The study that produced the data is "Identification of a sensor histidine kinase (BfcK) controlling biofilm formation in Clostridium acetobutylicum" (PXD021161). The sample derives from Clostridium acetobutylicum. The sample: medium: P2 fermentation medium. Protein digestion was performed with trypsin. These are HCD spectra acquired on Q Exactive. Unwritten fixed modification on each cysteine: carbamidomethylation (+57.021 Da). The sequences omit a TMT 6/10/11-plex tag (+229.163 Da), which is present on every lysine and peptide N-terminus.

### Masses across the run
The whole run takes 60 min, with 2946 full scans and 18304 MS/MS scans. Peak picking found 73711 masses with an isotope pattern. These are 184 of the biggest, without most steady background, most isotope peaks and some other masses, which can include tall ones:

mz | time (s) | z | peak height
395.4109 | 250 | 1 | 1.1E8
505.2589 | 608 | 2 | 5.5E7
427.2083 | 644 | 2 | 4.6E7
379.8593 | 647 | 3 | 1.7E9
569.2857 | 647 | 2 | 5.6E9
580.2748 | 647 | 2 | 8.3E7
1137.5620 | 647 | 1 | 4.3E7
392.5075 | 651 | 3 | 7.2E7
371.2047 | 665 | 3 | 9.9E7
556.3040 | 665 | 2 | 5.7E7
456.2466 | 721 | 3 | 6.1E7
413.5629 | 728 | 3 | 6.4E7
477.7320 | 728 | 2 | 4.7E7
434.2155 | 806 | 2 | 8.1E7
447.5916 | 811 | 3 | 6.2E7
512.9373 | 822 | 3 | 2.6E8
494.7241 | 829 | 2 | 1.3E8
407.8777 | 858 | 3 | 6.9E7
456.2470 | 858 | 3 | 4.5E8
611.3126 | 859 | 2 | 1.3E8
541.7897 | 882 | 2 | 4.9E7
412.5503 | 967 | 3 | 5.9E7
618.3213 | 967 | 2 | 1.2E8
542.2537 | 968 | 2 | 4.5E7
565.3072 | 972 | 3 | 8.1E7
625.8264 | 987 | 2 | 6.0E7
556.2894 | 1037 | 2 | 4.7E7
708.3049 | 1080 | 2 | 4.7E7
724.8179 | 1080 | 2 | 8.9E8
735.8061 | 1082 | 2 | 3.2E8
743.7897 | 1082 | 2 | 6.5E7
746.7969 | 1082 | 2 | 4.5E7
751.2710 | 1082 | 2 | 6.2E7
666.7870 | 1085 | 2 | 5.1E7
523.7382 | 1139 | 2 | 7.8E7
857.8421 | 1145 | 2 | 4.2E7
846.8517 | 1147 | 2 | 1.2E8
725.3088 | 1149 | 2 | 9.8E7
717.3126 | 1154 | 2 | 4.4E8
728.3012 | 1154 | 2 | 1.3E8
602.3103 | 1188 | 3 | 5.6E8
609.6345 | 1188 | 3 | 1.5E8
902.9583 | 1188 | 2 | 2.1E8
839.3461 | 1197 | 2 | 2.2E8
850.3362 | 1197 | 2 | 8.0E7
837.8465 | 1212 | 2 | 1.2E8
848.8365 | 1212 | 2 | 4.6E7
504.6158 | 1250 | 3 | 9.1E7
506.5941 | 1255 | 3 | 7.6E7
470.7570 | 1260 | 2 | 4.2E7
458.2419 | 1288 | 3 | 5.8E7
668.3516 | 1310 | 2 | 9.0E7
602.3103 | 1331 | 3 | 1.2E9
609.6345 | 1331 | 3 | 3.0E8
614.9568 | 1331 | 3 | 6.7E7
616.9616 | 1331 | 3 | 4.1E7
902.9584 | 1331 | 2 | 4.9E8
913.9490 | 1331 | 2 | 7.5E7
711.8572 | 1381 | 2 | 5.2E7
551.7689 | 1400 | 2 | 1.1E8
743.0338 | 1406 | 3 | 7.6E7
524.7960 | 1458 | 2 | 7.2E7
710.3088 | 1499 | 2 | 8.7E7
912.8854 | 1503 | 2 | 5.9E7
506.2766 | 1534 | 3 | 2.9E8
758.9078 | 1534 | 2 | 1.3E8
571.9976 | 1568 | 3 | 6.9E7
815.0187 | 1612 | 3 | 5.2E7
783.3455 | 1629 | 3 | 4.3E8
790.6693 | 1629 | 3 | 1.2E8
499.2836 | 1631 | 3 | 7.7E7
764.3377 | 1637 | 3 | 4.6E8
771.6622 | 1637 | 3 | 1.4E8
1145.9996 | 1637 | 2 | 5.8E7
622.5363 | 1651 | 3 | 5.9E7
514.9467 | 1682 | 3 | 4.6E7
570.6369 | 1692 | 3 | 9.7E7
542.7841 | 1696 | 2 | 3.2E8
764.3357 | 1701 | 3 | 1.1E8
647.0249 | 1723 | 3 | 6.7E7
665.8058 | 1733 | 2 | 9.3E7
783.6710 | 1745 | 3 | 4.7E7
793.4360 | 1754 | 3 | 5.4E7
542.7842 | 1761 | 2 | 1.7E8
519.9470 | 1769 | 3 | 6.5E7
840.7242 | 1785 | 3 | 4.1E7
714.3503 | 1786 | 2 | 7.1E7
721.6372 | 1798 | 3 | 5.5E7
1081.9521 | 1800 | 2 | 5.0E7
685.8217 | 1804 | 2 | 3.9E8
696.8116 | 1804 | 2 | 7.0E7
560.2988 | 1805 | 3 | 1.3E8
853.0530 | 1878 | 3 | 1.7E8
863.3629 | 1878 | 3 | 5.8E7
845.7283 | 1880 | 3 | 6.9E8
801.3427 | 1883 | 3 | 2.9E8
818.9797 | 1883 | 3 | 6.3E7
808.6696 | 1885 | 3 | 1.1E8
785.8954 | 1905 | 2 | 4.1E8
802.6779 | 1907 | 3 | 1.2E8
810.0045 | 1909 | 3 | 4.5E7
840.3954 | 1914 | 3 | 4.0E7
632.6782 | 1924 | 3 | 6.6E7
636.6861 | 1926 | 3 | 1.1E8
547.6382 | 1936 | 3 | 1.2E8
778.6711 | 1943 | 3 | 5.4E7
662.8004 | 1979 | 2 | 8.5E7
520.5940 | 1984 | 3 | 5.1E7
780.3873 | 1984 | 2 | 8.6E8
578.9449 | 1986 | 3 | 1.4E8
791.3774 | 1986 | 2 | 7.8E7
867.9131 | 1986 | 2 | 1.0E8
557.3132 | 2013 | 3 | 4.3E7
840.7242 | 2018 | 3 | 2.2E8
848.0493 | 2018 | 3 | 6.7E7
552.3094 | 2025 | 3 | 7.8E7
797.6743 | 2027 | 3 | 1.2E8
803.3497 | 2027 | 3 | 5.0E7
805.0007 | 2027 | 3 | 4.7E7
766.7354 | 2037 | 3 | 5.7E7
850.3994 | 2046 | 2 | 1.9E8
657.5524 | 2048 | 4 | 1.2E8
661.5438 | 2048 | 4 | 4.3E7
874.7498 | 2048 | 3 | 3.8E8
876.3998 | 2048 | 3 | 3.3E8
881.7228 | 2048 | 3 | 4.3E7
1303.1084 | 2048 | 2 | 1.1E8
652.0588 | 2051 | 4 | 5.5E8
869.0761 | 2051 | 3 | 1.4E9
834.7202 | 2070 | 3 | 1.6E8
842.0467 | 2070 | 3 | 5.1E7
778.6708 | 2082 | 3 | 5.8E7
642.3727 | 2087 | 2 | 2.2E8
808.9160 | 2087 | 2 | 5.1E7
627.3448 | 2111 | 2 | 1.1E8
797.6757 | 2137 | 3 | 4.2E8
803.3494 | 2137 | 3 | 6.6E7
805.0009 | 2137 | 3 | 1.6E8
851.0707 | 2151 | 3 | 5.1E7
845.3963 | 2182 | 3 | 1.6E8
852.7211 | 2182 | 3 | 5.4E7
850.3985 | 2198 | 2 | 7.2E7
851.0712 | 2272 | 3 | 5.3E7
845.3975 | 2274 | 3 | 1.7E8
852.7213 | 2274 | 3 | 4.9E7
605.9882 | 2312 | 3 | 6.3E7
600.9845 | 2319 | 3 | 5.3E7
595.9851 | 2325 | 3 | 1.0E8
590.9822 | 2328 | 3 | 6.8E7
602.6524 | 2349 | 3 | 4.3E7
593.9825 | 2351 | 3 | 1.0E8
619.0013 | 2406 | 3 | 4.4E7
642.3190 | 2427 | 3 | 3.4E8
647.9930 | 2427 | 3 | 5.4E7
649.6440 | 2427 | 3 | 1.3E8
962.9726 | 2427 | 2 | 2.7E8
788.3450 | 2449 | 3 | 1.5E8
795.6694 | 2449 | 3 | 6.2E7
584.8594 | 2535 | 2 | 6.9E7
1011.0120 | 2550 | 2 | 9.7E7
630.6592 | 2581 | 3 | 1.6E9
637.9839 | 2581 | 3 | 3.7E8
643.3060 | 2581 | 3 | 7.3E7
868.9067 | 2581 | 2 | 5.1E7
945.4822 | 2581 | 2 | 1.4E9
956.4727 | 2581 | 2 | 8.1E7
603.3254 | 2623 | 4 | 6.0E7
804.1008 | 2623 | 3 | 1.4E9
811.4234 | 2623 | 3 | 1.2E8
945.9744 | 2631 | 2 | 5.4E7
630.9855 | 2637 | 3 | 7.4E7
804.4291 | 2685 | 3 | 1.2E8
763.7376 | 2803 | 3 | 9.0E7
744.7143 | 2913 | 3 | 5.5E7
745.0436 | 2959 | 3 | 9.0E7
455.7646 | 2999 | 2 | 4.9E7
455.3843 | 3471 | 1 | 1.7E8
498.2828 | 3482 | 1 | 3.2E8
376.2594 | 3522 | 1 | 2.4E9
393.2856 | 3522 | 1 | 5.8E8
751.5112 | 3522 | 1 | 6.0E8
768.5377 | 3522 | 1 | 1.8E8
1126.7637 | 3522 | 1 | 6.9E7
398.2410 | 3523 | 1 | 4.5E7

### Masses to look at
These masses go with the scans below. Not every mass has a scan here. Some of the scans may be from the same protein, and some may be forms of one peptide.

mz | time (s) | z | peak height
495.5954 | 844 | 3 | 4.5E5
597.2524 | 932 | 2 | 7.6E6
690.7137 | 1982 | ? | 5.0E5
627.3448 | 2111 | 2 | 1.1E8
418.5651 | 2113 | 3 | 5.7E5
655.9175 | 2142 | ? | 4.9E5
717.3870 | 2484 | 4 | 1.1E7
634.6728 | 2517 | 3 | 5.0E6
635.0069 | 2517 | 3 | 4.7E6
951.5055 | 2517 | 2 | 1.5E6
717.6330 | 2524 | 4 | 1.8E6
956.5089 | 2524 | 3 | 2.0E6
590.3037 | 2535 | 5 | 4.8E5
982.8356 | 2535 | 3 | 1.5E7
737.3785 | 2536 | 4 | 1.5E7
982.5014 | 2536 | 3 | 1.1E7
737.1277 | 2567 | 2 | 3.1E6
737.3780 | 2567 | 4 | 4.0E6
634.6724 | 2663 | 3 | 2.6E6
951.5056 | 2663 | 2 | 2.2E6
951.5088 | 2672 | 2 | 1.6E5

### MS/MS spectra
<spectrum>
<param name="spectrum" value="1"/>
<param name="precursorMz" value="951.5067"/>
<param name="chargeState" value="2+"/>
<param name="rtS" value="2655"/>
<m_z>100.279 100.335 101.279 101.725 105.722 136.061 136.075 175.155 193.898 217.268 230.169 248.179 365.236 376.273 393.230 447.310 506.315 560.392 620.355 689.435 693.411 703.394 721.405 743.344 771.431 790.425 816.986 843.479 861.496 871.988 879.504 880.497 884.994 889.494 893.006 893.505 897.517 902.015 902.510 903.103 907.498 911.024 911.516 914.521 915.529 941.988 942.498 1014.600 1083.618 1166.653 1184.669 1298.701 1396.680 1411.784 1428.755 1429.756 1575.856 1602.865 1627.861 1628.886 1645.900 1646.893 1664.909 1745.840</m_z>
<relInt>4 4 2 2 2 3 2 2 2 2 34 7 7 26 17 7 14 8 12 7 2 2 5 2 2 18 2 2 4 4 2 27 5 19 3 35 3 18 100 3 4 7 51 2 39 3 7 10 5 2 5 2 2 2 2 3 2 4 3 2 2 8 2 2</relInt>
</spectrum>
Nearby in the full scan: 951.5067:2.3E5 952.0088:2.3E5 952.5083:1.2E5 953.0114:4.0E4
Fragment assignments: [(376.27, "y1"), (447.31, "y2"), (560.39, "y3"), (689.44, "y4"), (915.53, "y6"), (1014.60, "y7"), (1396.68, "y10"), (393.23, "b1"), (506.32, "b2"), (620.36, "b3"), (721.41, "b4"), (897.52, "y6-H2O"), (1083.62, "y8-H3PO4"), (1184.67, "y9-H3PO4"), (1298.70, "y10-H3PO4"), (1411.78, "y11-H3PO4"), (703.39, "b4-H2O"), (790.43, "b5-H3PO4"), (889.49, "b6-H3PO4"), (1428.76, "b11-H3PO4"), (365.24, "a1"), (693.41, "a4"), (902.51, "parent-H3PO4²⁺"), (942.50, "parent-H2O²⁺"), (136.08, "Imm-Y"), (230.17, "cleaved tag"), (1429.76, "b11-H3PO4 13C")]
Match: YLNTS(ph)VPEELAK, near certain
Source protein: 3-isopropylmalate dehydratase small subunit (leuD, Q97EE1)

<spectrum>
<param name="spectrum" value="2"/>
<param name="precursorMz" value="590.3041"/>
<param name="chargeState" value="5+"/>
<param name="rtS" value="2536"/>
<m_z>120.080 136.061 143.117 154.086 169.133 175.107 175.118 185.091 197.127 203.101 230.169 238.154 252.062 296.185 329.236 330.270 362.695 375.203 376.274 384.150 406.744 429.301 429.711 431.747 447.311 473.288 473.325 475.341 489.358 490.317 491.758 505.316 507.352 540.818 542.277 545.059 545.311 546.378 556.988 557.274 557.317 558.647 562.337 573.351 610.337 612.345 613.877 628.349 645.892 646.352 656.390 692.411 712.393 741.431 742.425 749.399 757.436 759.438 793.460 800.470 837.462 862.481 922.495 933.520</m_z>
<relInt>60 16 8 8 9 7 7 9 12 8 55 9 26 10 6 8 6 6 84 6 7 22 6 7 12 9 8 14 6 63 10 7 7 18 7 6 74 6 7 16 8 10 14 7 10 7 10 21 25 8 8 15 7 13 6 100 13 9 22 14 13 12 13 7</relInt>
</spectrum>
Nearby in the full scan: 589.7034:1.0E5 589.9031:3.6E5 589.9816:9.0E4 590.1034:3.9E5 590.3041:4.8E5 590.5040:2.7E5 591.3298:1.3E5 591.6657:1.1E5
Fragment assignments: [(376.27, "y1"), (490.32, "y2"), (296.19, "y3²⁺"), (692.41, "y4"), (793.46, "y5"), (329.24, "b1"), (545.31, "b3"), (749.40, "b5"), (862.48, "b6"), (933.52, "b7"), (645.89, "b8²⁺"), (473.29, "y2-NH3"), (573.35, "y3-H2O"), (837.46, "b12-H3PO4²⁺"), (175.11, "int(TT-CO)"), (185.09, "int(TT-H2O)"), (203.10, "int(TT)"), (429.30, "int(AK)"), (120.08, "Imm-F"), (230.17, "cleaved tag")]
Match: VTDFGIAKAS(ph)NES(ph)TITTTNK with an M+2 precursor, toss-up; VTDFGIAKAS(ph)NEST(ph)ITTTNK with an M+2 precursor, toss-up; VTDFGIAKASNES(ph)T(ph)ITTTNK with an M+2 precursor, long shot
Source protein: Probable serine/threonine-protein kinase CA_C1728 (CA_C1728, Q97IC2)

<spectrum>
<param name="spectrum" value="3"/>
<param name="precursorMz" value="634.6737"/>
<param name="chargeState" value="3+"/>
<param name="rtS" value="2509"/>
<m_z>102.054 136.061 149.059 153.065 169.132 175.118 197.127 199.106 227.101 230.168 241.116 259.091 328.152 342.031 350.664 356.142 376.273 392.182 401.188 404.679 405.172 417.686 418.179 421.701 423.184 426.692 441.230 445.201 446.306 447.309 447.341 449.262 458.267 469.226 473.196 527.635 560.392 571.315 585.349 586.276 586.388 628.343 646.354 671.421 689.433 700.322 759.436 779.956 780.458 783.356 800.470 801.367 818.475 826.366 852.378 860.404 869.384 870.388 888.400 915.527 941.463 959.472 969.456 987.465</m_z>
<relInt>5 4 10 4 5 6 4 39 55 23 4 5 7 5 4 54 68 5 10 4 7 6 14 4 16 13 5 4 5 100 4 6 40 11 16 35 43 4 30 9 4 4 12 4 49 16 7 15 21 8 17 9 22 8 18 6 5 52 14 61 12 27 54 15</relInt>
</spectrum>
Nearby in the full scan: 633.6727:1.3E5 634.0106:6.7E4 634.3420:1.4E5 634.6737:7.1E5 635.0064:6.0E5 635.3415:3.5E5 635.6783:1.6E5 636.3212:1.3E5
Same neutral mass as scan 1, at another charge, but 2 min earlier. A modification may sit on another residue here, which would move the fragments between the two sites. The peaks in common include that scan's y1, y2, y3, y4 and y6.
Fragment assignments: [(376.27, "y1"), (447.31, "y2"), (560.39, "y3"), (689.43, "y4"), (818.48, "y5"), (915.53, "y6"), (458.27, "y6²⁺"), (473.20, "b1"), (586.28, "b2"), (700.32, "b3"), (801.37, "b4"), (888.40, "b5"), (987.47, "b6"), (671.42, "y4-H2O"), (800.47, "y5-H2O"), (449.26, "y6-H2O²⁺"), (783.36, "b4-H2O"), (870.39, "b5-H2O"), (969.46, "b6-H2O"), (445.20, "a1"), (860.40, "a5"), (959.47, "a6"), (169.13, "int(VP-CO)"), (197.13, "int(VP)"), (199.11, "int(PE-CO)"), (227.10, "int(PE)"), (259.09, "int(EE)"), (356.14, "int(PEE)"), (469.23, "int(PEEL)"), (102.05, "Imm-E"), (230.17, "cleaved tag")]
Match: Y(ph)LNTSVPEELAK, near certain
Source protein: 3-isopropylmalate dehydratase small subunit (leuD, Q97EE1)

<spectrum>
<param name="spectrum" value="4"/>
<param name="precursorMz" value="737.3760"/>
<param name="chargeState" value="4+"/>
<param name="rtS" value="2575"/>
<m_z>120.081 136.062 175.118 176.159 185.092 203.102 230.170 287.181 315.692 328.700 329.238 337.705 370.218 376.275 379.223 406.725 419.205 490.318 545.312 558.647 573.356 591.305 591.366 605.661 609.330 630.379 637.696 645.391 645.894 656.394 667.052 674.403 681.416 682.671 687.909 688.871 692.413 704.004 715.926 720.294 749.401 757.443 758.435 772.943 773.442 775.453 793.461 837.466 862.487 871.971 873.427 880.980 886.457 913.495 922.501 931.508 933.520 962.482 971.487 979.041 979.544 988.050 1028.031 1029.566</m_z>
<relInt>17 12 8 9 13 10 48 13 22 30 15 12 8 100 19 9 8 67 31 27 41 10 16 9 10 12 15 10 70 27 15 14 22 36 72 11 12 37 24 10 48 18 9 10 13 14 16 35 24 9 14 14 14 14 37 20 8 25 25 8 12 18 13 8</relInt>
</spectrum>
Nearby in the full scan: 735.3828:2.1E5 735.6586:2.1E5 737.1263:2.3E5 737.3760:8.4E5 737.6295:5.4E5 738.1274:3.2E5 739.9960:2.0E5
Fragment assignments: [(376.28, "y1"), (490.32, "y2"), (873.43, "y5"), (329.24, "b1"), (545.31, "b3"), (749.40, "b5"), (862.49, "b6"), (933.52, "b7"), (645.89, "b8²⁺"), (681.42, "b9²⁺"), (886.46, "b12²⁺"), (573.36, "y3-H3PO4"), (287.18, "y3-H3PO4²⁺"), (674.40, "y4-H3PO4"), (337.71, "y4-H3PO4²⁺"), (775.45, "y5-H3PO4"), (715.93, "b10-H3PO4²⁺"), (772.94, "b11-H3PO4²⁺"), (837.47, "b12-H3PO4²⁺"), (880.98, "b13-H3PO4²⁺"), (931.51, "b14-H3PO4²⁺"), (971.49, "b14-H2O²⁺"), (988.05, "b15-H3PO4²⁺"), (1028.03, "b15-H2O²⁺"), (185.09, "int(TT-H2O)"), (203.10, "int(TT)"), (120.08, "Imm-F"), (230.17, "cleaved tag"), (773.44, "b11-H3PO4²⁺ 13C")]
Match: VTDFGIAKAS(ph)NESTITTT(ph)NK with an M+1 precursor, very likely; VTDFGIAKAS(ph)NESTIT(ph)TTNK with an M+1 precursor, long shot
Source protein: Probable serine/threonine-protein kinase CA_C1728 (CA_C1728, Q97IC2)

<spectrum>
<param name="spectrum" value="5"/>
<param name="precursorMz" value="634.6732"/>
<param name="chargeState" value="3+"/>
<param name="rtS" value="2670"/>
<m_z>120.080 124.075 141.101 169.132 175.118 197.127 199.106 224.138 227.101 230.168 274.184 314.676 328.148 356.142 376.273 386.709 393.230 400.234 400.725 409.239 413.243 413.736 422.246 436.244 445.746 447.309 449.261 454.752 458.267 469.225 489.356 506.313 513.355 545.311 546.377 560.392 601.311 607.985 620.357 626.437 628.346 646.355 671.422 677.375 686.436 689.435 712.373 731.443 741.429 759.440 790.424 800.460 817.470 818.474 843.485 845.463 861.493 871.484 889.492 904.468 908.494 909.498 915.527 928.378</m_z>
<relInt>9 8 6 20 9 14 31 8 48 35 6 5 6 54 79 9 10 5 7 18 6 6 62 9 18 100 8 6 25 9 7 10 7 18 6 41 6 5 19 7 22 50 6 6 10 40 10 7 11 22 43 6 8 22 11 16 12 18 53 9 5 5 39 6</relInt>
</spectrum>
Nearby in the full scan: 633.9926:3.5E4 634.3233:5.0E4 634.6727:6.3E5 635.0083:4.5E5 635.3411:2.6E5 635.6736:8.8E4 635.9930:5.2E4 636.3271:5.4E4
The same neutral mass as scan 1, at another charge and at about the same time. A modification may sit on another residue here, which would move the fragments between the two sites. The peaks in common include scan 1's b1, b2, b3, y1, y2, y3, y4 and y6.
Fragment assignments: [(376.27, "y1"), (447.31, "y2"), (560.39, "y3"), (689.44, "y4"), (818.47, "y5"), (915.53, "y6"), (458.27, "y6²⁺"), (393.23, "b1"), (506.31, "b2"), (620.36, "b3"), (671.42, "y4-H2O"), (800.46, "y5-H2O"), (449.26, "y6-H2O²⁺"), (790.42, "b5-H3PO4"), (889.49, "b6-H3PO4"), (169.13, "int(VP-CO)"), (197.13, "int(VP)"), (199.11, "int(PE-CO)"), (227.10, "int(PE)"), (356.14, "int(PEE)"), (469.23, "int(PEEL)"), (230.17, "cleaved tag")]
Match: YLNT(ph)SVPEELAK, likely; YLNTS(ph)VPEELAK, long shot
Source protein: 3-isopropylmalate dehydratase small subunit (leuD, Q97EE1)

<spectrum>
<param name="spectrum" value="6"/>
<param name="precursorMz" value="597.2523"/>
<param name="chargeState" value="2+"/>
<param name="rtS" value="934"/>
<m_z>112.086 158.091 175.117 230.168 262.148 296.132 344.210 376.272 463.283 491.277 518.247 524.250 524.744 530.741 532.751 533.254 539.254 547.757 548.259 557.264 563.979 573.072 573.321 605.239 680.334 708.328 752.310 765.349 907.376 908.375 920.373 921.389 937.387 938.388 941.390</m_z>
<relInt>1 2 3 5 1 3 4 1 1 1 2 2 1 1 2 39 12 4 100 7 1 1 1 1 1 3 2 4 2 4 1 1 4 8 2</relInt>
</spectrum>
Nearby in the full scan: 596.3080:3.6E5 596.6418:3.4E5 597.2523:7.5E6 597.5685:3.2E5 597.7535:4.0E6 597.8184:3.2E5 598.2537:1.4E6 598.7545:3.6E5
Fragment assignments: [(175.12, "y1"), (262.15, "y2"), (344.21, "b1"), (491.28, "b2"), (708.33, "b4"), (765.35, "b5"), (158.09, "y1-NH3"), (605.24, "y6-H3PO4"), (752.31, "y7-H3PO4"), (463.28, "a2"), (680.33, "a4"), (548.26, "parent-H3PO4²⁺"), (112.09, "Imm-R-NH3"), (230.17, "cleaved tag")]
Match: NFGCGS(ph)SR, very likely; NFGCGSS(ph)R, long shot
Source protein: 3-isopropylmalate dehydratase small subunit (leuD, Q97EE1)

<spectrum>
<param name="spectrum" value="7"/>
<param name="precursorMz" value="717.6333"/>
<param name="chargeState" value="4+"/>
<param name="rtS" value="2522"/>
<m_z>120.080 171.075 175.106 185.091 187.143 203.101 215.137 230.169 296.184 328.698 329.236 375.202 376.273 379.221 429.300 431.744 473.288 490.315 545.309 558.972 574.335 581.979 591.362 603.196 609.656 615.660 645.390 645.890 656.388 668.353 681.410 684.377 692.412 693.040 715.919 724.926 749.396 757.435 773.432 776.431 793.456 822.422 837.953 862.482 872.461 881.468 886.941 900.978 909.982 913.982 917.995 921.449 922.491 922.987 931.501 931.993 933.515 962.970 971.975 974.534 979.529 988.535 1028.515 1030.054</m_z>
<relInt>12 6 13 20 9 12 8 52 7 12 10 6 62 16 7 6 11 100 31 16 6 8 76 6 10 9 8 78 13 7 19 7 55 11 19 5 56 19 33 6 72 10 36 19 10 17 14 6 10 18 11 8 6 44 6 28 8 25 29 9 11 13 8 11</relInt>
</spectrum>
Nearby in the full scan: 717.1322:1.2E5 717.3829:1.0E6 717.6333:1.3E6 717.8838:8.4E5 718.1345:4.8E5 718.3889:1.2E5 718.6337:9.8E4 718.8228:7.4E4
Fragment assignments: [(376.27, "y1"), (490.32, "y2"), (591.36, "y3"), (296.18, "y3²⁺"), (692.41, "y4"), (793.46, "y5"), (329.24, "b1"), (545.31, "b3"), (749.40, "b5"), (862.48, "b6"), (933.52, "b7"), (645.89, "b8²⁺"), (681.41, "b9²⁺"), (724.93, "b10²⁺"), (473.29, "y2-NH3"), (574.34, "y3-NH3"), (776.43, "y5-NH3"), (715.92, "b10-H2O²⁺"), (773.43, "b11-H2O²⁺"), (837.95, "b12-H2O²⁺"), (881.47, "b13-H3PO4²⁺"), (921.45, "b13-H2O²⁺"), (931.99, "b14-H3PO4²⁺"), (971.98, "b14-H2O²⁺"), (988.54, "b15-H3PO4²⁺"), (1028.52, "b15-H2O²⁺"), (175.11, "int(TT-CO)"), (185.09, "int(TT-H2O)"), (187.14, "int(TI-CO)"), (203.10, "int(TT)"), (215.14, "int(TI)"), (429.30, "int(AK)"), (120.08, "Imm-F"), (230.17, "cleaved tag")]
Match: VTDFGIAKASN(deam)ES(ph)TITTTNK with an M+1 precursor, very likely
Source protein: Probable serine/threonine-protein kinase CA_C1728 (CA_C1728, Q97IC2)

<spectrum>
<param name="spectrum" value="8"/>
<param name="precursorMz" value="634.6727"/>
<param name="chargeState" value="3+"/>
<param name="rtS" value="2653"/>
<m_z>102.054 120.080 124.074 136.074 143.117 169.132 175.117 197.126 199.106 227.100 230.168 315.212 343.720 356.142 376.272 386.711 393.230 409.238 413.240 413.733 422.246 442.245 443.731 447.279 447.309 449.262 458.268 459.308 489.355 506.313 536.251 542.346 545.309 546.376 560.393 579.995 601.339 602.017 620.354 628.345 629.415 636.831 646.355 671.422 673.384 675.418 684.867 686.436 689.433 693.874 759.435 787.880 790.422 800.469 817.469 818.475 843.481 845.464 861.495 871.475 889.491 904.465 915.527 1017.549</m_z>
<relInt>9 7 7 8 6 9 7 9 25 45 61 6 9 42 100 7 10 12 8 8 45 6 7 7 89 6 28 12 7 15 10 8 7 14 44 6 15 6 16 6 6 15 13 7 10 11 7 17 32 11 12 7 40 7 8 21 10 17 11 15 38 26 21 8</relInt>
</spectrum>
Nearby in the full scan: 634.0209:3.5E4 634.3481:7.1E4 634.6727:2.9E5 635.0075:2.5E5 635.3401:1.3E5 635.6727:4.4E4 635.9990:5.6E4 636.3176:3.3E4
The same neutral mass as scan 1, at another charge and at about the same time. A modification may sit on another residue here, which would move the fragments between the two sites. Recurring here: that scan's b1, b2, b3, y1, y2, y3, y4 and y6.
Fragment assignments: [(376.27, "y1"), (447.31, "y2"), (560.39, "y3"), (689.43, "y4"), (818.48, "y5"), (915.53, "y6"), (458.27, "y6²⁺"), (393.23, "b1"), (506.31, "b2"), (620.35, "b3"), (671.42, "y4-H2O"), (800.47, "y5-H2O"), (449.26, "y6-H2O²⁺"), (790.42, "b5-H3PO4"), (889.49, "b6-H3PO4"), (169.13, "int(VP-CO)"), (197.13, "int(VP)"), (199.11, "int(PE-CO)"), (227.10, "int(PE)"), (356.14, "int(PEE)"), (102.05, "Imm-E"), (136.07, "Imm-Y"), (230.17, "cleaved tag")]
Match: YLNT(ph)SVPEELAK, toss-up; YLNTS(ph)VPEELAK, toss-up
Source protein: 3-isopropylmalate dehydratase small subunit (leuD, Q97EE1)

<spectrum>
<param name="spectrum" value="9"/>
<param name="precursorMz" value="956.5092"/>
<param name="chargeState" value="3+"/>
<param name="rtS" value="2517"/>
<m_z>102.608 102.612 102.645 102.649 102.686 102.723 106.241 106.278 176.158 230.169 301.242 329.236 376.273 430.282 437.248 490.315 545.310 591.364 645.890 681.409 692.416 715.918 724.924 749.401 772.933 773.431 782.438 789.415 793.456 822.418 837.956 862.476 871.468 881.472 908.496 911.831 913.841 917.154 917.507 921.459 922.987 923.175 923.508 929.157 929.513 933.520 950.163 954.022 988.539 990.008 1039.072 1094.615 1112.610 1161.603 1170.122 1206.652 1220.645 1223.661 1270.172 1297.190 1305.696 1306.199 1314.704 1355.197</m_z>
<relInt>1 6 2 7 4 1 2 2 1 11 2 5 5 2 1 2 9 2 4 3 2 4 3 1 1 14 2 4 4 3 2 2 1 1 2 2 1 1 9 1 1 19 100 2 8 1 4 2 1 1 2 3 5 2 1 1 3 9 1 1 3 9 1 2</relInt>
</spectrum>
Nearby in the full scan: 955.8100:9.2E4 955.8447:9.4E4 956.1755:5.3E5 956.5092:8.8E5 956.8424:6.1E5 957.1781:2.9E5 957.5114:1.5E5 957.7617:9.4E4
Fragment assignments: [(376.27, "y1"), (490.32, "y2"), (591.36, "y3"), (692.42, "y4"), (793.46, "y5"), (1094.62, "y8"), (1223.66, "y9"), (1161.60, "y17²⁺"), (329.24, "b1"), (430.28, "b2"), (545.31, "b3"), (749.40, "b5"), (862.48, "b6"), (933.52, "b7"), (645.89, "b8²⁺"), (681.41, "b9²⁺"), (822.42, "b11²⁺"), (954.02, "y14-H3PO4²⁺"), (1112.61, "y17-H3PO4²⁺"), (1170.12, "y18-H3PO4²⁺"), (1220.65, "y19-H3PO4²⁺"), (715.92, "b10-H3PO4²⁺"), (773.43, "b11-H3PO4²⁺"), (837.96, "b12-H3PO4²⁺"), (881.47, "b13-H3PO4²⁺"), (921.46, "b13-H2O²⁺"), (988.54, "b15-H3PO4²⁺"), (301.24, "a1"), (923.51, "parent-H3PO4³⁺"), (950.16, "parent-H2O³⁺"), (230.17, "cleaved tag")]
Match: VTDFGIAKAS(ph)N(deam)ESTITTTNK with an M+1 precursor, very likely
Source protein: Probable serine/threonine-protein kinase CA_C1728 (CA_C1728, Q97IC2)

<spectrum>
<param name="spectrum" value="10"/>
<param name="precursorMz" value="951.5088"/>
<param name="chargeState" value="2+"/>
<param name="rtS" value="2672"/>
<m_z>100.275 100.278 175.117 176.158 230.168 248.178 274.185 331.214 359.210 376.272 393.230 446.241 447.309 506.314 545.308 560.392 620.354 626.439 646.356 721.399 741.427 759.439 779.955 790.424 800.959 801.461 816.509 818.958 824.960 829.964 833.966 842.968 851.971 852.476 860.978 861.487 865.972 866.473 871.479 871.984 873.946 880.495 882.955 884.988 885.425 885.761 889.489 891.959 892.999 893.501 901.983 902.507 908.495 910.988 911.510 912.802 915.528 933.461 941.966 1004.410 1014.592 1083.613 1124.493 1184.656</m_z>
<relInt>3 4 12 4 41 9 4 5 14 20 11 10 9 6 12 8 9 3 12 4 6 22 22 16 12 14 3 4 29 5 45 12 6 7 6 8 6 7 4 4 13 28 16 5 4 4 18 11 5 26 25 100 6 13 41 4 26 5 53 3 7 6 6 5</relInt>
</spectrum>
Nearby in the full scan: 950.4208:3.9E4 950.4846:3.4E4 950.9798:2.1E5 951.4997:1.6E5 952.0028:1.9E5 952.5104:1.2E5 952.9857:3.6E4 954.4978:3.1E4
Same neutral mass as scan 3, in a different charge state, but 3 min later. A modification may sit on another residue here, which would move the fragments between the two sites. Shared peaks include scan 3's y1, y2, y3 and y6.
Fragment assignments: [(376.27, "y1"), (447.31, "y2"), (560.39, "y3"), (915.53, "y6"), (1014.59, "y7"), (393.23, "b1"), (506.31, "b2"), (620.35, "b3"), (721.40, "b4"), (1083.61, "y8-H3PO4"), (1184.66, "y9-H3PO4"), (790.42, "b5-H3PO4"), (889.49, "b6-H3PO4"), (902.51, "parent-H3PO4²⁺"), (230.17, "cleaved tag")]
Match: YLNTS(ph)VPEELAK, near certain
Source protein: 3-isopropylmalate dehydratase small subunit (leuD, Q97EE1)

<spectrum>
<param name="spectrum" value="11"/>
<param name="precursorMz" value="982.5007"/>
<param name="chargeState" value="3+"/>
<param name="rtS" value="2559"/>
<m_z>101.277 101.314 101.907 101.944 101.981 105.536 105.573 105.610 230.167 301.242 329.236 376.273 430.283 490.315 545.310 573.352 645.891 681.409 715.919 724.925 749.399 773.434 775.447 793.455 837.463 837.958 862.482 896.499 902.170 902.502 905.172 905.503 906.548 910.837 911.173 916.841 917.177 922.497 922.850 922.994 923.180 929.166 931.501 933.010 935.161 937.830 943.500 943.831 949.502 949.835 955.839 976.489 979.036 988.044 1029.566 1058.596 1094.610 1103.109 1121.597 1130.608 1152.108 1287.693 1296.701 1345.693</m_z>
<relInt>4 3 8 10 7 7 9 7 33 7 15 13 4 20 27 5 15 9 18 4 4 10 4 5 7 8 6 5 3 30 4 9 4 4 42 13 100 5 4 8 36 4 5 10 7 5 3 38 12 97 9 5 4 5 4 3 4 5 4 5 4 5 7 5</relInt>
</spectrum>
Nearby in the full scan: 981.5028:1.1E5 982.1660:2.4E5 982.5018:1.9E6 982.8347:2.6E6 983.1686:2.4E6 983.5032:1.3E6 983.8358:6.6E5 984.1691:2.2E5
Fragment assignments: [(376.27, "y1"), (490.32, "y2"), (329.24, "b1"), (430.28, "b2"), (545.31, "b3"), (749.40, "b5"), (862.48, "b6"), (645.89, "b8²⁺"), (681.41, "b9²⁺"), (573.35, "y3-H3PO4"), (775.45, "y5-H3PO4"), (1152.11, "y17-H3PO4²⁺"), (715.92, "b10-H3PO4²⁺"), (837.46, "b12-H3PO4²⁺"), (931.50, "b14-H3PO4²⁺"), (988.04, "b15-H3PO4²⁺"), (301.24, "a1"), (949.84, "parent-H3PO4³⁺"), (976.49, "parent-H2O³⁺"), (230.17, "cleaved tag"), (837.96, "b12-H3PO4²⁺ 13C")]
Match: VTDFGIAKAS(ph)NESTITTT(ph)NK, toss-up; VTDFGIAKAS(ph)NES(ph)TITTTNK, long shot; VTDFGIAKAS(ph)NEST(ph)ITTTNK, long shot
Source protein: Probable serine/threonine-protein kinase CA_C1728 (CA_C1728, Q97IC2), if the peptide is right

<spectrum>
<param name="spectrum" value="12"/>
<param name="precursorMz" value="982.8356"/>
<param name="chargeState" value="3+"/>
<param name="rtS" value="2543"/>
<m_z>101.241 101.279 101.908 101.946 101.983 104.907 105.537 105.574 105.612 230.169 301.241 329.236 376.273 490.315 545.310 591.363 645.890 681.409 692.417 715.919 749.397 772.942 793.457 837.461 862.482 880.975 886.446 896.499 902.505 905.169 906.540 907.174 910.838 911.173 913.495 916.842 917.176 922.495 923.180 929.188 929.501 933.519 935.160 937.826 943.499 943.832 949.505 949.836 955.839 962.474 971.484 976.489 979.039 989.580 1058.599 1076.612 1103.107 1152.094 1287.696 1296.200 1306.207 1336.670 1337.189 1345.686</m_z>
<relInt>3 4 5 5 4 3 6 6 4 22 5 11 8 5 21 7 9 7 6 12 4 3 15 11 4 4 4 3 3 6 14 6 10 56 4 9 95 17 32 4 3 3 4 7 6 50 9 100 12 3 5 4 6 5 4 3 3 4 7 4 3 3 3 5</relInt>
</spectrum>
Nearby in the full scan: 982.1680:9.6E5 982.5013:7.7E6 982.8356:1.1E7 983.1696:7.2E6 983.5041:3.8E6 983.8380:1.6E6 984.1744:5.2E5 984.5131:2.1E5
Fragment assignments: [(376.27, "y1"), (490.32, "y2"), (591.36, "y3"), (793.46, "y5"), (906.54, "y6"), (329.24, "b1"), (545.31, "b3"), (749.40, "b5"), (862.48, "b6"), (933.52, "b7"), (645.89, "b8²⁺"), (681.41, "b9²⁺"), (886.45, "b12²⁺"), (989.58, "y7-H3PO4"), (1076.61, "y8-H3PO4"), (1152.09, "y17-H3PO4²⁺"), (715.92, "b10-H3PO4²⁺"), (772.94, "b11-H3PO4²⁺"), (837.46, "b12-H3PO4²⁺"), (880.98, "b13-H3PO4²⁺"), (971.48, "b14-H3PO4²⁺"), (301.24, "a1"), (949.84, "parent-H3PO4³⁺"), (976.49, "parent-H2O³⁺"), (230.17, "cleaved tag")]
Match: VTDFGIAKAS(ph)NEST(ph)ITTTNK with an M+1 precursor, very likely; VTDFGIAKAS(ph)NES(ph)TITTTNK with an M+1 precursor, long shot
Source protein: Probable serine/threonine-protein kinase CA_C1728 (CA_C1728, Q97IC2)

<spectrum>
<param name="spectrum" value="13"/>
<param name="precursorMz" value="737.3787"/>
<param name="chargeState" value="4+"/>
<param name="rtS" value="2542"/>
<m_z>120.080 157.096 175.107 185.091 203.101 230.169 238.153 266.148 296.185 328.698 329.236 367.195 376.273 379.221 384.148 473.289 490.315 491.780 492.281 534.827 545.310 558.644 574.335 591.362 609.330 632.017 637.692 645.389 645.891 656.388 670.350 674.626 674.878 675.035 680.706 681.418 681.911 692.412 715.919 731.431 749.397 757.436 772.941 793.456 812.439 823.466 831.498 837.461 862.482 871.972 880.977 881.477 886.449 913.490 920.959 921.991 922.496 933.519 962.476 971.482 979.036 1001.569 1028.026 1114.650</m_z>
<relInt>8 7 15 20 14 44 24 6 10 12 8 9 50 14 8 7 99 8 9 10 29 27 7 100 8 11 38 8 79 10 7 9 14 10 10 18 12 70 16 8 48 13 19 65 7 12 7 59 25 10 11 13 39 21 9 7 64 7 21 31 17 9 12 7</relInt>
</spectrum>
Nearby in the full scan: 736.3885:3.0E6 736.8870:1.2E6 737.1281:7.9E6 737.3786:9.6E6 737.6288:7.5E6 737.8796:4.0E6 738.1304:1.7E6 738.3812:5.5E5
Fragment assignments: [(376.27, "y1"), (490.32, "y2"), (591.36, "y3"), (296.19, "y3²⁺"), (692.41, "y4"), (793.46, "y5"), (329.24, "b1"), (545.31, "b3"), (749.40, "b5"), (862.48, "b6"), (933.52, "b7"), (645.89, "b8²⁺"), (886.45, "b12²⁺"), (473.29, "y2-NH3"), (574.34, "y3-NH3"), (715.92, "b10-H3PO4²⁺"), (772.94, "b11-H3PO4²⁺"), (837.46, "b12-H3PO4²⁺"), (880.98, "b13-H3PO4²⁺"), (920.96, "b13-H2O²⁺"), (971.48, "b14-H3PO4²⁺"), (1028.03, "b15-H3PO4²⁺"), (175.11, "int(TT-CO)"), (185.09, "int(TT-H2O)"), (203.10, "int(TT)"), (120.08, "Imm-F"), (230.17, "cleaved tag"), (881.48, "b13-H3PO4²⁺ 13C")]
Match: VTDFGIAKAS(ph)NEST(ph)ITTTNK with an M+1 precursor, toss-up; VTDFGIAKAS(ph)NES(ph)TITTTNK with an M+1 precursor, long shot
Source protein: Probable serine/threonine-protein kinase CA_C1728 (CA_C1728, Q97IC2)

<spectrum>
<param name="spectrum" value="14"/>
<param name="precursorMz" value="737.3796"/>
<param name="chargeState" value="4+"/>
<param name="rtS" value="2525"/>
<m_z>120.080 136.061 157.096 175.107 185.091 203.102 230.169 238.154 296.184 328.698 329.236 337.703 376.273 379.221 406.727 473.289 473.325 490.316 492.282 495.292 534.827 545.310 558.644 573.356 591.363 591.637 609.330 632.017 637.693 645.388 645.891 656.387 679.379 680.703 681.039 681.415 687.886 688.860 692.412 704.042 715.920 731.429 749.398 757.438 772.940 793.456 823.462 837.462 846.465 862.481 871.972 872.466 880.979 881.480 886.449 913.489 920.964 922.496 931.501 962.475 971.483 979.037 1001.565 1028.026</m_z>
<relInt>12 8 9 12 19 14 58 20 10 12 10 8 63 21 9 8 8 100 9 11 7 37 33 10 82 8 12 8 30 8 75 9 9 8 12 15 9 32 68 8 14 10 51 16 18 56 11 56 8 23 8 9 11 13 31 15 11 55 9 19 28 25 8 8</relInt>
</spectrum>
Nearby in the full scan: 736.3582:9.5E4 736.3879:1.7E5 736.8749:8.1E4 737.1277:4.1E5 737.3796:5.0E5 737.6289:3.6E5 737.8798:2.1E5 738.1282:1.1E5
Fragment assignments: [(376.27, "y1"), (490.32, "y2"), (591.36, "y3"), (296.18, "y3²⁺"), (692.41, "y4"), (793.46, "y5"), (329.24, "b1"), (545.31, "b3"), (749.40, "b5"), (862.48, "b6"), (645.89, "b8²⁺"), (681.42, "b9²⁺"), (886.45, "b12²⁺"), (473.29, "y2-NH3"), (573.36, "y3-H2O"), (337.70, "y4-H2O²⁺"), (495.29, "y7-H3PO4²⁺"), (715.92, "b10-H3PO4²⁺"), (772.94, "b11-H3PO4²⁺"), (837.46, "b12-H3PO4²⁺"), (880.98, "b13-H3PO4²⁺"), (920.96, "b13-H2O²⁺"), (971.48, "b14-H3PO4²⁺"), (1028.03, "b15-H3PO4²⁺"), (175.11, "int(TT-CO)"), (185.09, "int(TT-H2O)"), (203.10, "int(TT)"), (120.08, "Imm-F"), (230.17, "cleaved tag"), (881.48, "b13-H3PO4²⁺ 13C")]
Match: VTDFGIAKAS(ph)NEST(ph)ITTTNK with an M+1 precursor, likely; VTDFGIAKAS(ph)NES(ph)TITTTNK with an M+1 precursor, long shot
Source protein: Probable serine/threonine-protein kinase CA_C1728 (CA_C1728, Q97IC2)

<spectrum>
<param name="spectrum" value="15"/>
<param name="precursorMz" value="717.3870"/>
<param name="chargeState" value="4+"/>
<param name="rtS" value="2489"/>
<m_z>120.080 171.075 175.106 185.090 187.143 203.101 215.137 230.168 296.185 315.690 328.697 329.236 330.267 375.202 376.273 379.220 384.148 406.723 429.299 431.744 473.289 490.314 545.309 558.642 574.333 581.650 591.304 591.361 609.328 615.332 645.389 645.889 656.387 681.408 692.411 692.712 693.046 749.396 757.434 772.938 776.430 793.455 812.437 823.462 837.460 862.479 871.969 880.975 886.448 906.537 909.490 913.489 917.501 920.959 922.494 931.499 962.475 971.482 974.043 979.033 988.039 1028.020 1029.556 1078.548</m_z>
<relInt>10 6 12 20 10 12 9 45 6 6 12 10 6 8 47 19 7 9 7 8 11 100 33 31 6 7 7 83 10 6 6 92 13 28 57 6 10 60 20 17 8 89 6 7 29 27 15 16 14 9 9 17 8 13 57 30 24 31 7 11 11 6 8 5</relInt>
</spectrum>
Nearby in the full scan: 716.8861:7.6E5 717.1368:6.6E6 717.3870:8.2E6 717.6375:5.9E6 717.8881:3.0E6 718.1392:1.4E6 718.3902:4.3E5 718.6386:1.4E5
Fragment assignments: [(376.27, "y1"), (490.31, "y2"), (591.36, "y3"), (296.19, "y3²⁺"), (692.41, "y4"), (793.46, "y5"), (906.54, "y6"), (329.24, "b1"), (545.31, "b3"), (749.40, "b5"), (862.48, "b6"), (645.89, "b8²⁺"), (681.41, "b9²⁺"), (886.45, "b12²⁺"), (473.29, "y2-NH3"), (574.33, "y3-NH3"), (776.43, "y5-NH3"), (772.94, "b11-H3PO4²⁺"), (837.46, "b12-H3PO4²⁺"), (880.98, "b13-H3PO4²⁺"), (920.96, "b13-H2O²⁺"), (931.50, "b14-H3PO4²⁺"), (971.48, "b14-H2O²⁺"), (988.04, "b15-H3PO4²⁺"), (1028.02, "b15-H2O²⁺"), (1078.55, "b16-H2O²⁺"), (175.11, "int(TT-CO)"), (185.09, "int(TT-H2O)"), (187.14, "int(TI-CO)"), (203.10, "int(TT)"), (215.14, "int(TI)"), (429.30, "int(AK)"), (120.08, "Imm-F"), (230.17, "cleaved tag")]
Match: VTDFGIAKAS(ph)NESTITTTNK with an M+1 precursor, near certain
Source protein: Probable serine/threonine-protein kinase CA_C1728 (CA_C1728, Q97IC2)

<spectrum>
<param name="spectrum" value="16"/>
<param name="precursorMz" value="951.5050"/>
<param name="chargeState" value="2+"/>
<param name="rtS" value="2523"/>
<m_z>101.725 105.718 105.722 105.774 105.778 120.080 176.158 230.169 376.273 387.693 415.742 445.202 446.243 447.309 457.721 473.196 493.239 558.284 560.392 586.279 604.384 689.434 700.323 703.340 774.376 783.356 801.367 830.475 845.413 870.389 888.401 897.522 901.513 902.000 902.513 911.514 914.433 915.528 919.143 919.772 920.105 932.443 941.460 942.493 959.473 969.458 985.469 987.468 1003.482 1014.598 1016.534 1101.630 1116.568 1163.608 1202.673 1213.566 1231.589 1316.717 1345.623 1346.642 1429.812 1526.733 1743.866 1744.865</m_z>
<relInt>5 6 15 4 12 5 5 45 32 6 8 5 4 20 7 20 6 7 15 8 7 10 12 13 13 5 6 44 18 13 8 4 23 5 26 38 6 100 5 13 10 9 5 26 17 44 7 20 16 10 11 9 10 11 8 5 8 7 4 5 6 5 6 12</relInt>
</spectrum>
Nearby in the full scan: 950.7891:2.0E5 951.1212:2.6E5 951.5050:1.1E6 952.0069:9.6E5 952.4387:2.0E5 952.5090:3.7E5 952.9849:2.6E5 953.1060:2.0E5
The same precursor as scan 1, but 2 min earlier. A modification may sit on another residue here, which would move the fragments between the two sites. Recurring here: scan 1's y1, y2, y3, y4, y6 and y7.
Fragment assignments: [(376.27, "y1"), (447.31, "y2"), (560.39, "y3"), (689.43, "y4"), (915.53, "y6"), (1014.60, "y7"), (1101.63, "y8"), (1202.67, "y9"), (1316.72, "y10"), (1429.81, "y11"), (473.20, "b1"), (586.28, "b2"), (700.32, "b3"), (801.37, "b4"), (888.40, "b5"), (987.47, "b6"), (1213.57, "b8"), (1526.73, "b11"), (897.52, "y6-H2O"), (783.36, "b4-H2O"), (870.39, "b5-H2O"), (969.46, "b6-H2O"), (445.20, "a1"), (558.28, "a2"), (959.47, "a6"), (902.51, "parent-H3PO4²⁺"), (942.49, "parent-H2O²⁺"), (230.17, "cleaved tag")]
Match: Y(ph)LNTSVPEELAK, near certain
Source protein: 3-isopropylmalate dehydratase small subunit (leuD, Q97EE1)

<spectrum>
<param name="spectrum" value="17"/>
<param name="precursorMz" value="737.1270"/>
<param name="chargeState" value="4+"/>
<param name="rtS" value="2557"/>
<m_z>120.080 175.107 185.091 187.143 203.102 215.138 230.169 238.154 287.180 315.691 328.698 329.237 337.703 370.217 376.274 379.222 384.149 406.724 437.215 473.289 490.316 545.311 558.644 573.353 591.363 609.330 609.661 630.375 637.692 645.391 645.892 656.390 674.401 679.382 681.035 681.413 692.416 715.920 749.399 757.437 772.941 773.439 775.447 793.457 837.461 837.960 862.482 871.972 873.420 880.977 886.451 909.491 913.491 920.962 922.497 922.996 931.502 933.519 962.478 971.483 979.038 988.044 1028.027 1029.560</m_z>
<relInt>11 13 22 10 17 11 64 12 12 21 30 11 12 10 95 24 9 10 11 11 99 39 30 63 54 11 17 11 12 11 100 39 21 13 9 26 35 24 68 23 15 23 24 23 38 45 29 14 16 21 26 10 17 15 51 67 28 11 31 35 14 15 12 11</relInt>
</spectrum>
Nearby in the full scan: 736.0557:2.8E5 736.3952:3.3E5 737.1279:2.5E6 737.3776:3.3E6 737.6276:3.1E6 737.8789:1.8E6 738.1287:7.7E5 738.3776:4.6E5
Fragment assignments: [(376.27, "y1"), (490.32, "y2"), (873.42, "y5"), (437.22, "y5²⁺"), (329.24, "b1"), (545.31, "b3"), (749.40, "b5"), (862.48, "b6"), (933.52, "b7"), (645.89, "b8²⁺"), (681.41, "b9²⁺"), (886.45, "b12²⁺"), (473.29, "y2-NH3"), (573.35, "y3-H3PO4"), (287.18, "y3-H3PO4²⁺"), (674.40, "y4-H3PO4"), (337.70, "y4-H3PO4²⁺"), (775.45, "y5-H3PO4"), (715.92, "b10-H3PO4²⁺"), (772.94, "b11-H3PO4²⁺"), (837.46, "b12-H3PO4²⁺"), (880.98, "b13-H3PO4²⁺"), (920.96, "b13-H2O²⁺"), (931.50, "b14-H3PO4²⁺"), (971.48, "b14-H2O²⁺"), (988.04, "b15-H3PO4²⁺"), (1028.03, "b15-H2O²⁺"), (175.11, "int(TT-CO)"), (185.09, "int(TT-H2O)"), (187.14, "int(TI-CO)"), (203.10, "int(TT)"), (215.14, "int(TI)"), (120.08, "Imm-F"), (230.17, "cleaved tag"), (773.44, "b11-H3PO4²⁺ 13C"), (837.96, "b12-H3PO4²⁺ 13C")]
Match: VTDFGIAKAS(ph)NESTITTT(ph)NK, likely; VTDFGIAKAS(ph)NESTITT(ph)TNK, long shot; VTDFGIAKAS(ph)NESTIT(ph)TTNK, long shot
Source protein: Probable serine/threonine-protein kinase CA_C1728 (CA_C1728, Q97IC2)

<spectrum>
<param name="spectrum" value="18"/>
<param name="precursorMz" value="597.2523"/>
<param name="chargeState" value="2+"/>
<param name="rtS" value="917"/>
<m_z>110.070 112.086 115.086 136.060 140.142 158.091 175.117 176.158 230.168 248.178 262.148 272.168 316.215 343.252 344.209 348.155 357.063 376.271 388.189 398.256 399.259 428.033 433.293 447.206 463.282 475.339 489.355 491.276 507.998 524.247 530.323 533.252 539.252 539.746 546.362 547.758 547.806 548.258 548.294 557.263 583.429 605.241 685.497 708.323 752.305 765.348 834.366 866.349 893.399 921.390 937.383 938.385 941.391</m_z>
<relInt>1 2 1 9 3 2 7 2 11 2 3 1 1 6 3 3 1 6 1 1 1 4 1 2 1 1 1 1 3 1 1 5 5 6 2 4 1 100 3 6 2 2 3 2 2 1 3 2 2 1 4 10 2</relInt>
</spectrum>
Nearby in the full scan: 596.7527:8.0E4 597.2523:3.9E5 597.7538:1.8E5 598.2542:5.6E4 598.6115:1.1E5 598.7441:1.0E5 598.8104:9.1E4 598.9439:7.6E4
Same precursor as scan 6 and at about the same time. Recurring here: that scan's b1, b2, b4, b5, y1 and y2.
Fragment assignments: [(175.12, "y1"), (262.15, "y2"), (344.21, "b1"), (491.28, "b2"), (548.29, "b3"), (708.32, "b4"), (765.35, "b5"), (158.09, "y1-NH3"), (388.19, "y4-H3PO4"), (605.24, "y6-H3PO4"), (752.31, "y7-H3PO4"), (834.37, "b6-H3PO4"), (921.39, "b7-H3PO4"), (316.22, "a1"), (463.28, "a2"), (548.26, "parent-H3PO4²⁺"), (112.09, "Imm-R-NH3"), (230.17, "cleaved tag")]
Match: NFGCGS(ph)SR, very likely
Source protein: 3-isopropylmalate dehydratase small subunit (leuD, Q97EE1)

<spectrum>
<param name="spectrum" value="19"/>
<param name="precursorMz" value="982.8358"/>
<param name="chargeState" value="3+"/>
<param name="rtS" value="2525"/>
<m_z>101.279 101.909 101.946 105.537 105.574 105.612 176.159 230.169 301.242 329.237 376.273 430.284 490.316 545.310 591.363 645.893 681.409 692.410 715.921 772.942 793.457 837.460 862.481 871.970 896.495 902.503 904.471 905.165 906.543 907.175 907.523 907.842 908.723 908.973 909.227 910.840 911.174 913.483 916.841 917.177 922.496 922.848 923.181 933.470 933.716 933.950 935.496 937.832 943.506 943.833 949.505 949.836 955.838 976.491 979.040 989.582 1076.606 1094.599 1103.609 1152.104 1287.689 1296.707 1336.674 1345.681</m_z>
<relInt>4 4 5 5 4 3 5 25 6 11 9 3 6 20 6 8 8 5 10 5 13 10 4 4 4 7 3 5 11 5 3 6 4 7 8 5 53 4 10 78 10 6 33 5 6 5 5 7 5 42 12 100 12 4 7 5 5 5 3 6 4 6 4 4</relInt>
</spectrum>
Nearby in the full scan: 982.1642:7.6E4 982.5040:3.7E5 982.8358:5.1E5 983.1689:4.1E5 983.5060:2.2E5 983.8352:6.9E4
Fragment assignments: [(376.27, "y1"), (490.32, "y2"), (591.36, "y3"), (692.41, "y4"), (793.46, "y5"), (906.54, "y6"), (329.24, "b1"), (430.28, "b2"), (545.31, "b3"), (862.48, "b6"), (645.89, "b8²⁺"), (681.41, "b9²⁺"), (989.58, "y7-H3PO4"), (1076.61, "y8-H3PO4"), (1152.10, "y17-H3PO4²⁺"), (715.92, "b10-H3PO4²⁺"), (772.94, "b11-H3PO4²⁺"), (837.46, "b12-H3PO4²⁺"), (301.24, "a1"), (949.84, "parent-H3PO4³⁺"), (976.49, "parent-H2O³⁺"), (230.17, "cleaved tag")]
Match: VTDFGIAKAS(ph)NEST(ph)ITTTNK with an M+1 precursor, likely; VTDFGIAKAS(ph)NES(ph)TITTTNK with an M+1 precursor, long shot
Source protein: Probable serine/threonine-protein kinase CA_C1728 (CA_C1728, Q97IC2)

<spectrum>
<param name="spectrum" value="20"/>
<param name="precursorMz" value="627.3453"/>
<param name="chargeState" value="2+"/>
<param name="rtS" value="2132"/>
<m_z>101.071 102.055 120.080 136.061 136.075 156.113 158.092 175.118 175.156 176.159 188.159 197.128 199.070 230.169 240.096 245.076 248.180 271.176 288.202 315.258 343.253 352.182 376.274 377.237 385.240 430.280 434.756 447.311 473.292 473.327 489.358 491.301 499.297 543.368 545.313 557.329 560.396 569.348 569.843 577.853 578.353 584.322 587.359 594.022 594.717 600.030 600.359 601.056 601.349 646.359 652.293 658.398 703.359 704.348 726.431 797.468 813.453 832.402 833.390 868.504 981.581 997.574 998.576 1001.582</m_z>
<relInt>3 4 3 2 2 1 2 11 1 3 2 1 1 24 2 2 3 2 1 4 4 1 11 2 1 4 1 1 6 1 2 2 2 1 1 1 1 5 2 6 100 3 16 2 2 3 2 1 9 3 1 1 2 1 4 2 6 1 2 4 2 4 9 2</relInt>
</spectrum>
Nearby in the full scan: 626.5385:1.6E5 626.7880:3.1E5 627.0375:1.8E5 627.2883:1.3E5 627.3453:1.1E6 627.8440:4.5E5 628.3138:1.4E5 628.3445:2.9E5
Fragment assignments: [(175.12, "y1"), (288.20, "y2"), (343.25, "b1"), (430.28, "b2"), (543.37, "b3"), (158.09, "y1-NH3"), (271.18, "y2-NH3"), (499.30, "y5-H3PO4"), (813.45, "y8-H3PO4"), (726.43, "b5-H3PO4"), (797.47, "b6-H3PO4"), (868.50, "b7-H3PO4"), (981.58, "b8-H3PO4"), (315.26, "a1"), (578.35, "parent-H3PO4²⁺"), (230.17, "cleaved tag")]
Match: ISINS(ph)AAIR, near certain
Source protein: Imidazole glycerol phosphate synthase subunit HisF (hisF, Q97KH8)

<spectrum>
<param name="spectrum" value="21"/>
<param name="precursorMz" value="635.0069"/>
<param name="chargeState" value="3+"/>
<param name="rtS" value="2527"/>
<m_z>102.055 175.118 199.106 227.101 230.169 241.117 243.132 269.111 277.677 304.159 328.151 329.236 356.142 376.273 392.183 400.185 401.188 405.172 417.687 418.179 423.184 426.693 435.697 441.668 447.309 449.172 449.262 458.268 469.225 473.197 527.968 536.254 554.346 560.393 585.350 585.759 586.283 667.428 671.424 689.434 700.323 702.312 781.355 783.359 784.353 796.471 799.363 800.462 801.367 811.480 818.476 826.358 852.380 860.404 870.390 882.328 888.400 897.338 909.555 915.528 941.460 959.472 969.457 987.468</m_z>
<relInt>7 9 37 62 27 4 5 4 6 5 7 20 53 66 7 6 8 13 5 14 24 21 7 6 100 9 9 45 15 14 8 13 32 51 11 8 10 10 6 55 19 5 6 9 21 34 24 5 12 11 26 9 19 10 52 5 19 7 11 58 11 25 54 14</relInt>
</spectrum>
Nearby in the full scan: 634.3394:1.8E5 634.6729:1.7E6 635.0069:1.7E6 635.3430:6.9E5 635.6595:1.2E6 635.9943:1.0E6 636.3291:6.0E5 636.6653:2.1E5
Fragment assignments: [(376.27, "y1"), (447.31, "y2"), (560.39, "y3"), (689.43, "y4"), (818.48, "y5"), (915.53, "y6"), (458.27, "y6²⁺"), (473.20, "b1"), (586.28, "b2"), (700.32, "b3"), (801.37, "b4"), (888.40, "b5"), (987.47, "b6"), (671.42, "y4-H2O"), (800.46, "y5-H2O"), (449.26, "y6-H2O²⁺"), (783.36, "b4-H2O"), (870.39, "b5-H2O"), (969.46, "b6-H2O"), (860.40, "a5"), (959.47, "a6"), (199.11, "int(PE-CO)"), (227.10, "int(PE)"), (243.13, "int(EL)"), (356.14, "int(PEE)"), (469.23, "int(PEEL)"), (102.06, "Imm-E"), (230.17, "cleaved tag")]
Match: Y(ph)LNTSVPEELAK with an M+1 precursor, near certain
Source protein: 3-isopropylmalate dehydratase small subunit (leuD, Q97EE1)

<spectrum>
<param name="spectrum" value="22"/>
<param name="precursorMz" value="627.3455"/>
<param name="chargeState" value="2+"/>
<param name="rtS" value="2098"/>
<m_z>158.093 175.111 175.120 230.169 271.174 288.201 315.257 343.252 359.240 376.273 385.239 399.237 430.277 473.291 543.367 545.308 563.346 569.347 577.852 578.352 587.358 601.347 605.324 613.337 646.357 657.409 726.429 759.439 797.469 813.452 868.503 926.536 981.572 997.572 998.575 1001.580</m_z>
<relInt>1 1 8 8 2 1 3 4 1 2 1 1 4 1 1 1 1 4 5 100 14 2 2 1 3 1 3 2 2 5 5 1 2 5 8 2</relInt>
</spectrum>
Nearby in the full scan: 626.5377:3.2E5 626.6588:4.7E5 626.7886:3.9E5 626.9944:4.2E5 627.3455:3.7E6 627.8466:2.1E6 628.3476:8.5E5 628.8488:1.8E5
Same precursor as scan 20. Shared peaks include scan 20's b1, b3, y1 and y2.
Fragment assignments: [(175.12, "y1"), (288.20, "y2"), (359.24, "y3"), (430.28, "y4"), (343.25, "b1"), (543.37, "b3"), (657.41, "b4"), (158.09, "y1-NH3"), (271.17, "y2-NH3"), (613.34, "y6-H3PO4"), (813.45, "y8-H3PO4"), (726.43, "b5-H3PO4"), (797.47, "b6-H3PO4"), (868.50, "b7-H3PO4"), (315.26, "a1"), (578.35, "parent-H3PO4²⁺"), (230.17, "cleaved tag")]
Match: ISINS(ph)AAIR, near certain
Source protein: Imidazole glycerol phosphate synthase subunit HisF (hisF, Q97KH8)

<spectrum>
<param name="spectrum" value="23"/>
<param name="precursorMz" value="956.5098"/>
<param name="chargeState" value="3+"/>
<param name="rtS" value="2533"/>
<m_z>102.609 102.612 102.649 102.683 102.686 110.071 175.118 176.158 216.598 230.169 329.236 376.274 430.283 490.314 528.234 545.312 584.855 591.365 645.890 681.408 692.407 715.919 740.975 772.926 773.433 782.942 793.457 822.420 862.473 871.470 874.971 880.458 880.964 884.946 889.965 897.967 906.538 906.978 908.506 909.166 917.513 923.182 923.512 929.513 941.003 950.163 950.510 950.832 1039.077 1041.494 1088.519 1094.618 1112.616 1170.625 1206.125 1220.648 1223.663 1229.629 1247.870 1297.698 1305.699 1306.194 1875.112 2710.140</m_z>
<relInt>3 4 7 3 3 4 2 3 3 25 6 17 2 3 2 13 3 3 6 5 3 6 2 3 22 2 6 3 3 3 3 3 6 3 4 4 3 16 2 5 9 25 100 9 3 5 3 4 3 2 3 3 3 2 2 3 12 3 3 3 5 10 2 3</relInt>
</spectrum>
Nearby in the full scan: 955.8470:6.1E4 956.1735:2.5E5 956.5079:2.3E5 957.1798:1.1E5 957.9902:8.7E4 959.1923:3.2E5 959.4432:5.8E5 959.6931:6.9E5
Fragment assignments: [(376.27, "y1"), (490.31, "y2"), (591.37, "y3"), (692.41, "y4"), (793.46, "y5"), (906.54, "y6"), (1094.62, "y8"), (1223.66, "y9"), (329.24, "b1"), (430.28, "b2"), (545.31, "b3"), (862.47, "b6"), (645.89, "b8²⁺"), (681.41, "b9²⁺"), (822.42, "b11²⁺"), (1112.62, "y17-H3PO4²⁺"), (1220.65, "y19-H3PO4²⁺"), (715.92, "b10-H3PO4²⁺"), (773.43, "b11-H3PO4²⁺"), (923.51, "parent-H3PO4³⁺"), (950.16, "parent-H2O³⁺"), (230.17, "cleaved tag")]
Match: VTDFGIAKAS(ph)N(deam)ESTITTTNK with an M+1 precursor, very likely
Source protein: Probable serine/threonine-protein kinase CA_C1728 (CA_C1728, Q97IC2)

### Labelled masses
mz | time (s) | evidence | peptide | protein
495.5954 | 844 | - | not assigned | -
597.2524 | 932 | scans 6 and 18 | NFGCGS(ph)SR | leuD
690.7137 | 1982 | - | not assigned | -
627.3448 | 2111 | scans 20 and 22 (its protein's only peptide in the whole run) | ISINS(ph)AAIR | hisF (rests on one peptide)
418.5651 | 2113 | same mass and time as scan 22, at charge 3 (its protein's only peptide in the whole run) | ISINS(ph)AAIR | hisF (rests on one peptide)
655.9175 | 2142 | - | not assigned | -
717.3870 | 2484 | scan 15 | VTDFGIAKAS(ph)NESTITTTNK with an M+1 precursor | CA_C1728
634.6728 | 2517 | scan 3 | Y(ph)LNTSVPEELAK | leuD
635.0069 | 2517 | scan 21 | Y(ph)LNTSVPEELAK with an M+1 precursor | leuD
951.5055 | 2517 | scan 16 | Y(ph)LNTSVPEELAK | leuD
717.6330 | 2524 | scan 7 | VTDFGIAKASN(deam)ES(ph)TITTTNK with an M+1 precursor | CA_C1728
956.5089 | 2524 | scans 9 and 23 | VTDFGIAKAS(ph)N(deam)ESTITTTNK with an M+1 precursor | CA_C1728
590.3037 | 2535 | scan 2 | VTDFGIAKAS(ph)NES(ph)TITTTNK with an M+2 precursor (site uncertain) | CA_C1728
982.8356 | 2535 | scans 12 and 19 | VTDFGIAKAS(ph)NEST(ph)ITTTNK with an M+1 precursor (site uncertain) | CA_C1728
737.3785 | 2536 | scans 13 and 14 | VTDFGIAKAS(ph)NEST(ph)ITTTNK with an M+1 precursor (site uncertain) | CA_C1728
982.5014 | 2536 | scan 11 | VTDFGIAKAS(ph)NESTITTT(ph)NK (only a guess) | CA_C1728, if the peptide is right
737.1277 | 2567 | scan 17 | VTDFGIAKAS(ph)NESTITTT(ph)NK (site uncertain) | CA_C1728
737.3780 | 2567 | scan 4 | VTDFGIAKAS(ph)NESTITTT(ph)NK with an M+1 precursor (site uncertain) | CA_C1728
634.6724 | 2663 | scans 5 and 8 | YLNT(ph)SVPEELAK (site uncertain) | leuD
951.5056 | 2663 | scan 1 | YLNTS(ph)VPEELAK | leuD
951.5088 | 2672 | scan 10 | YLNTS(ph)VPEELAK | leuD

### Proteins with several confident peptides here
- Scans 1, 3, 5, 6, 8, 10, 16, 18 and 21: 2 peptides of 3-isopropylmalate dehydratase small subunit (leuD, Q97EE1). These scans cover residues 24-35 and 60-67 of its 163 residues.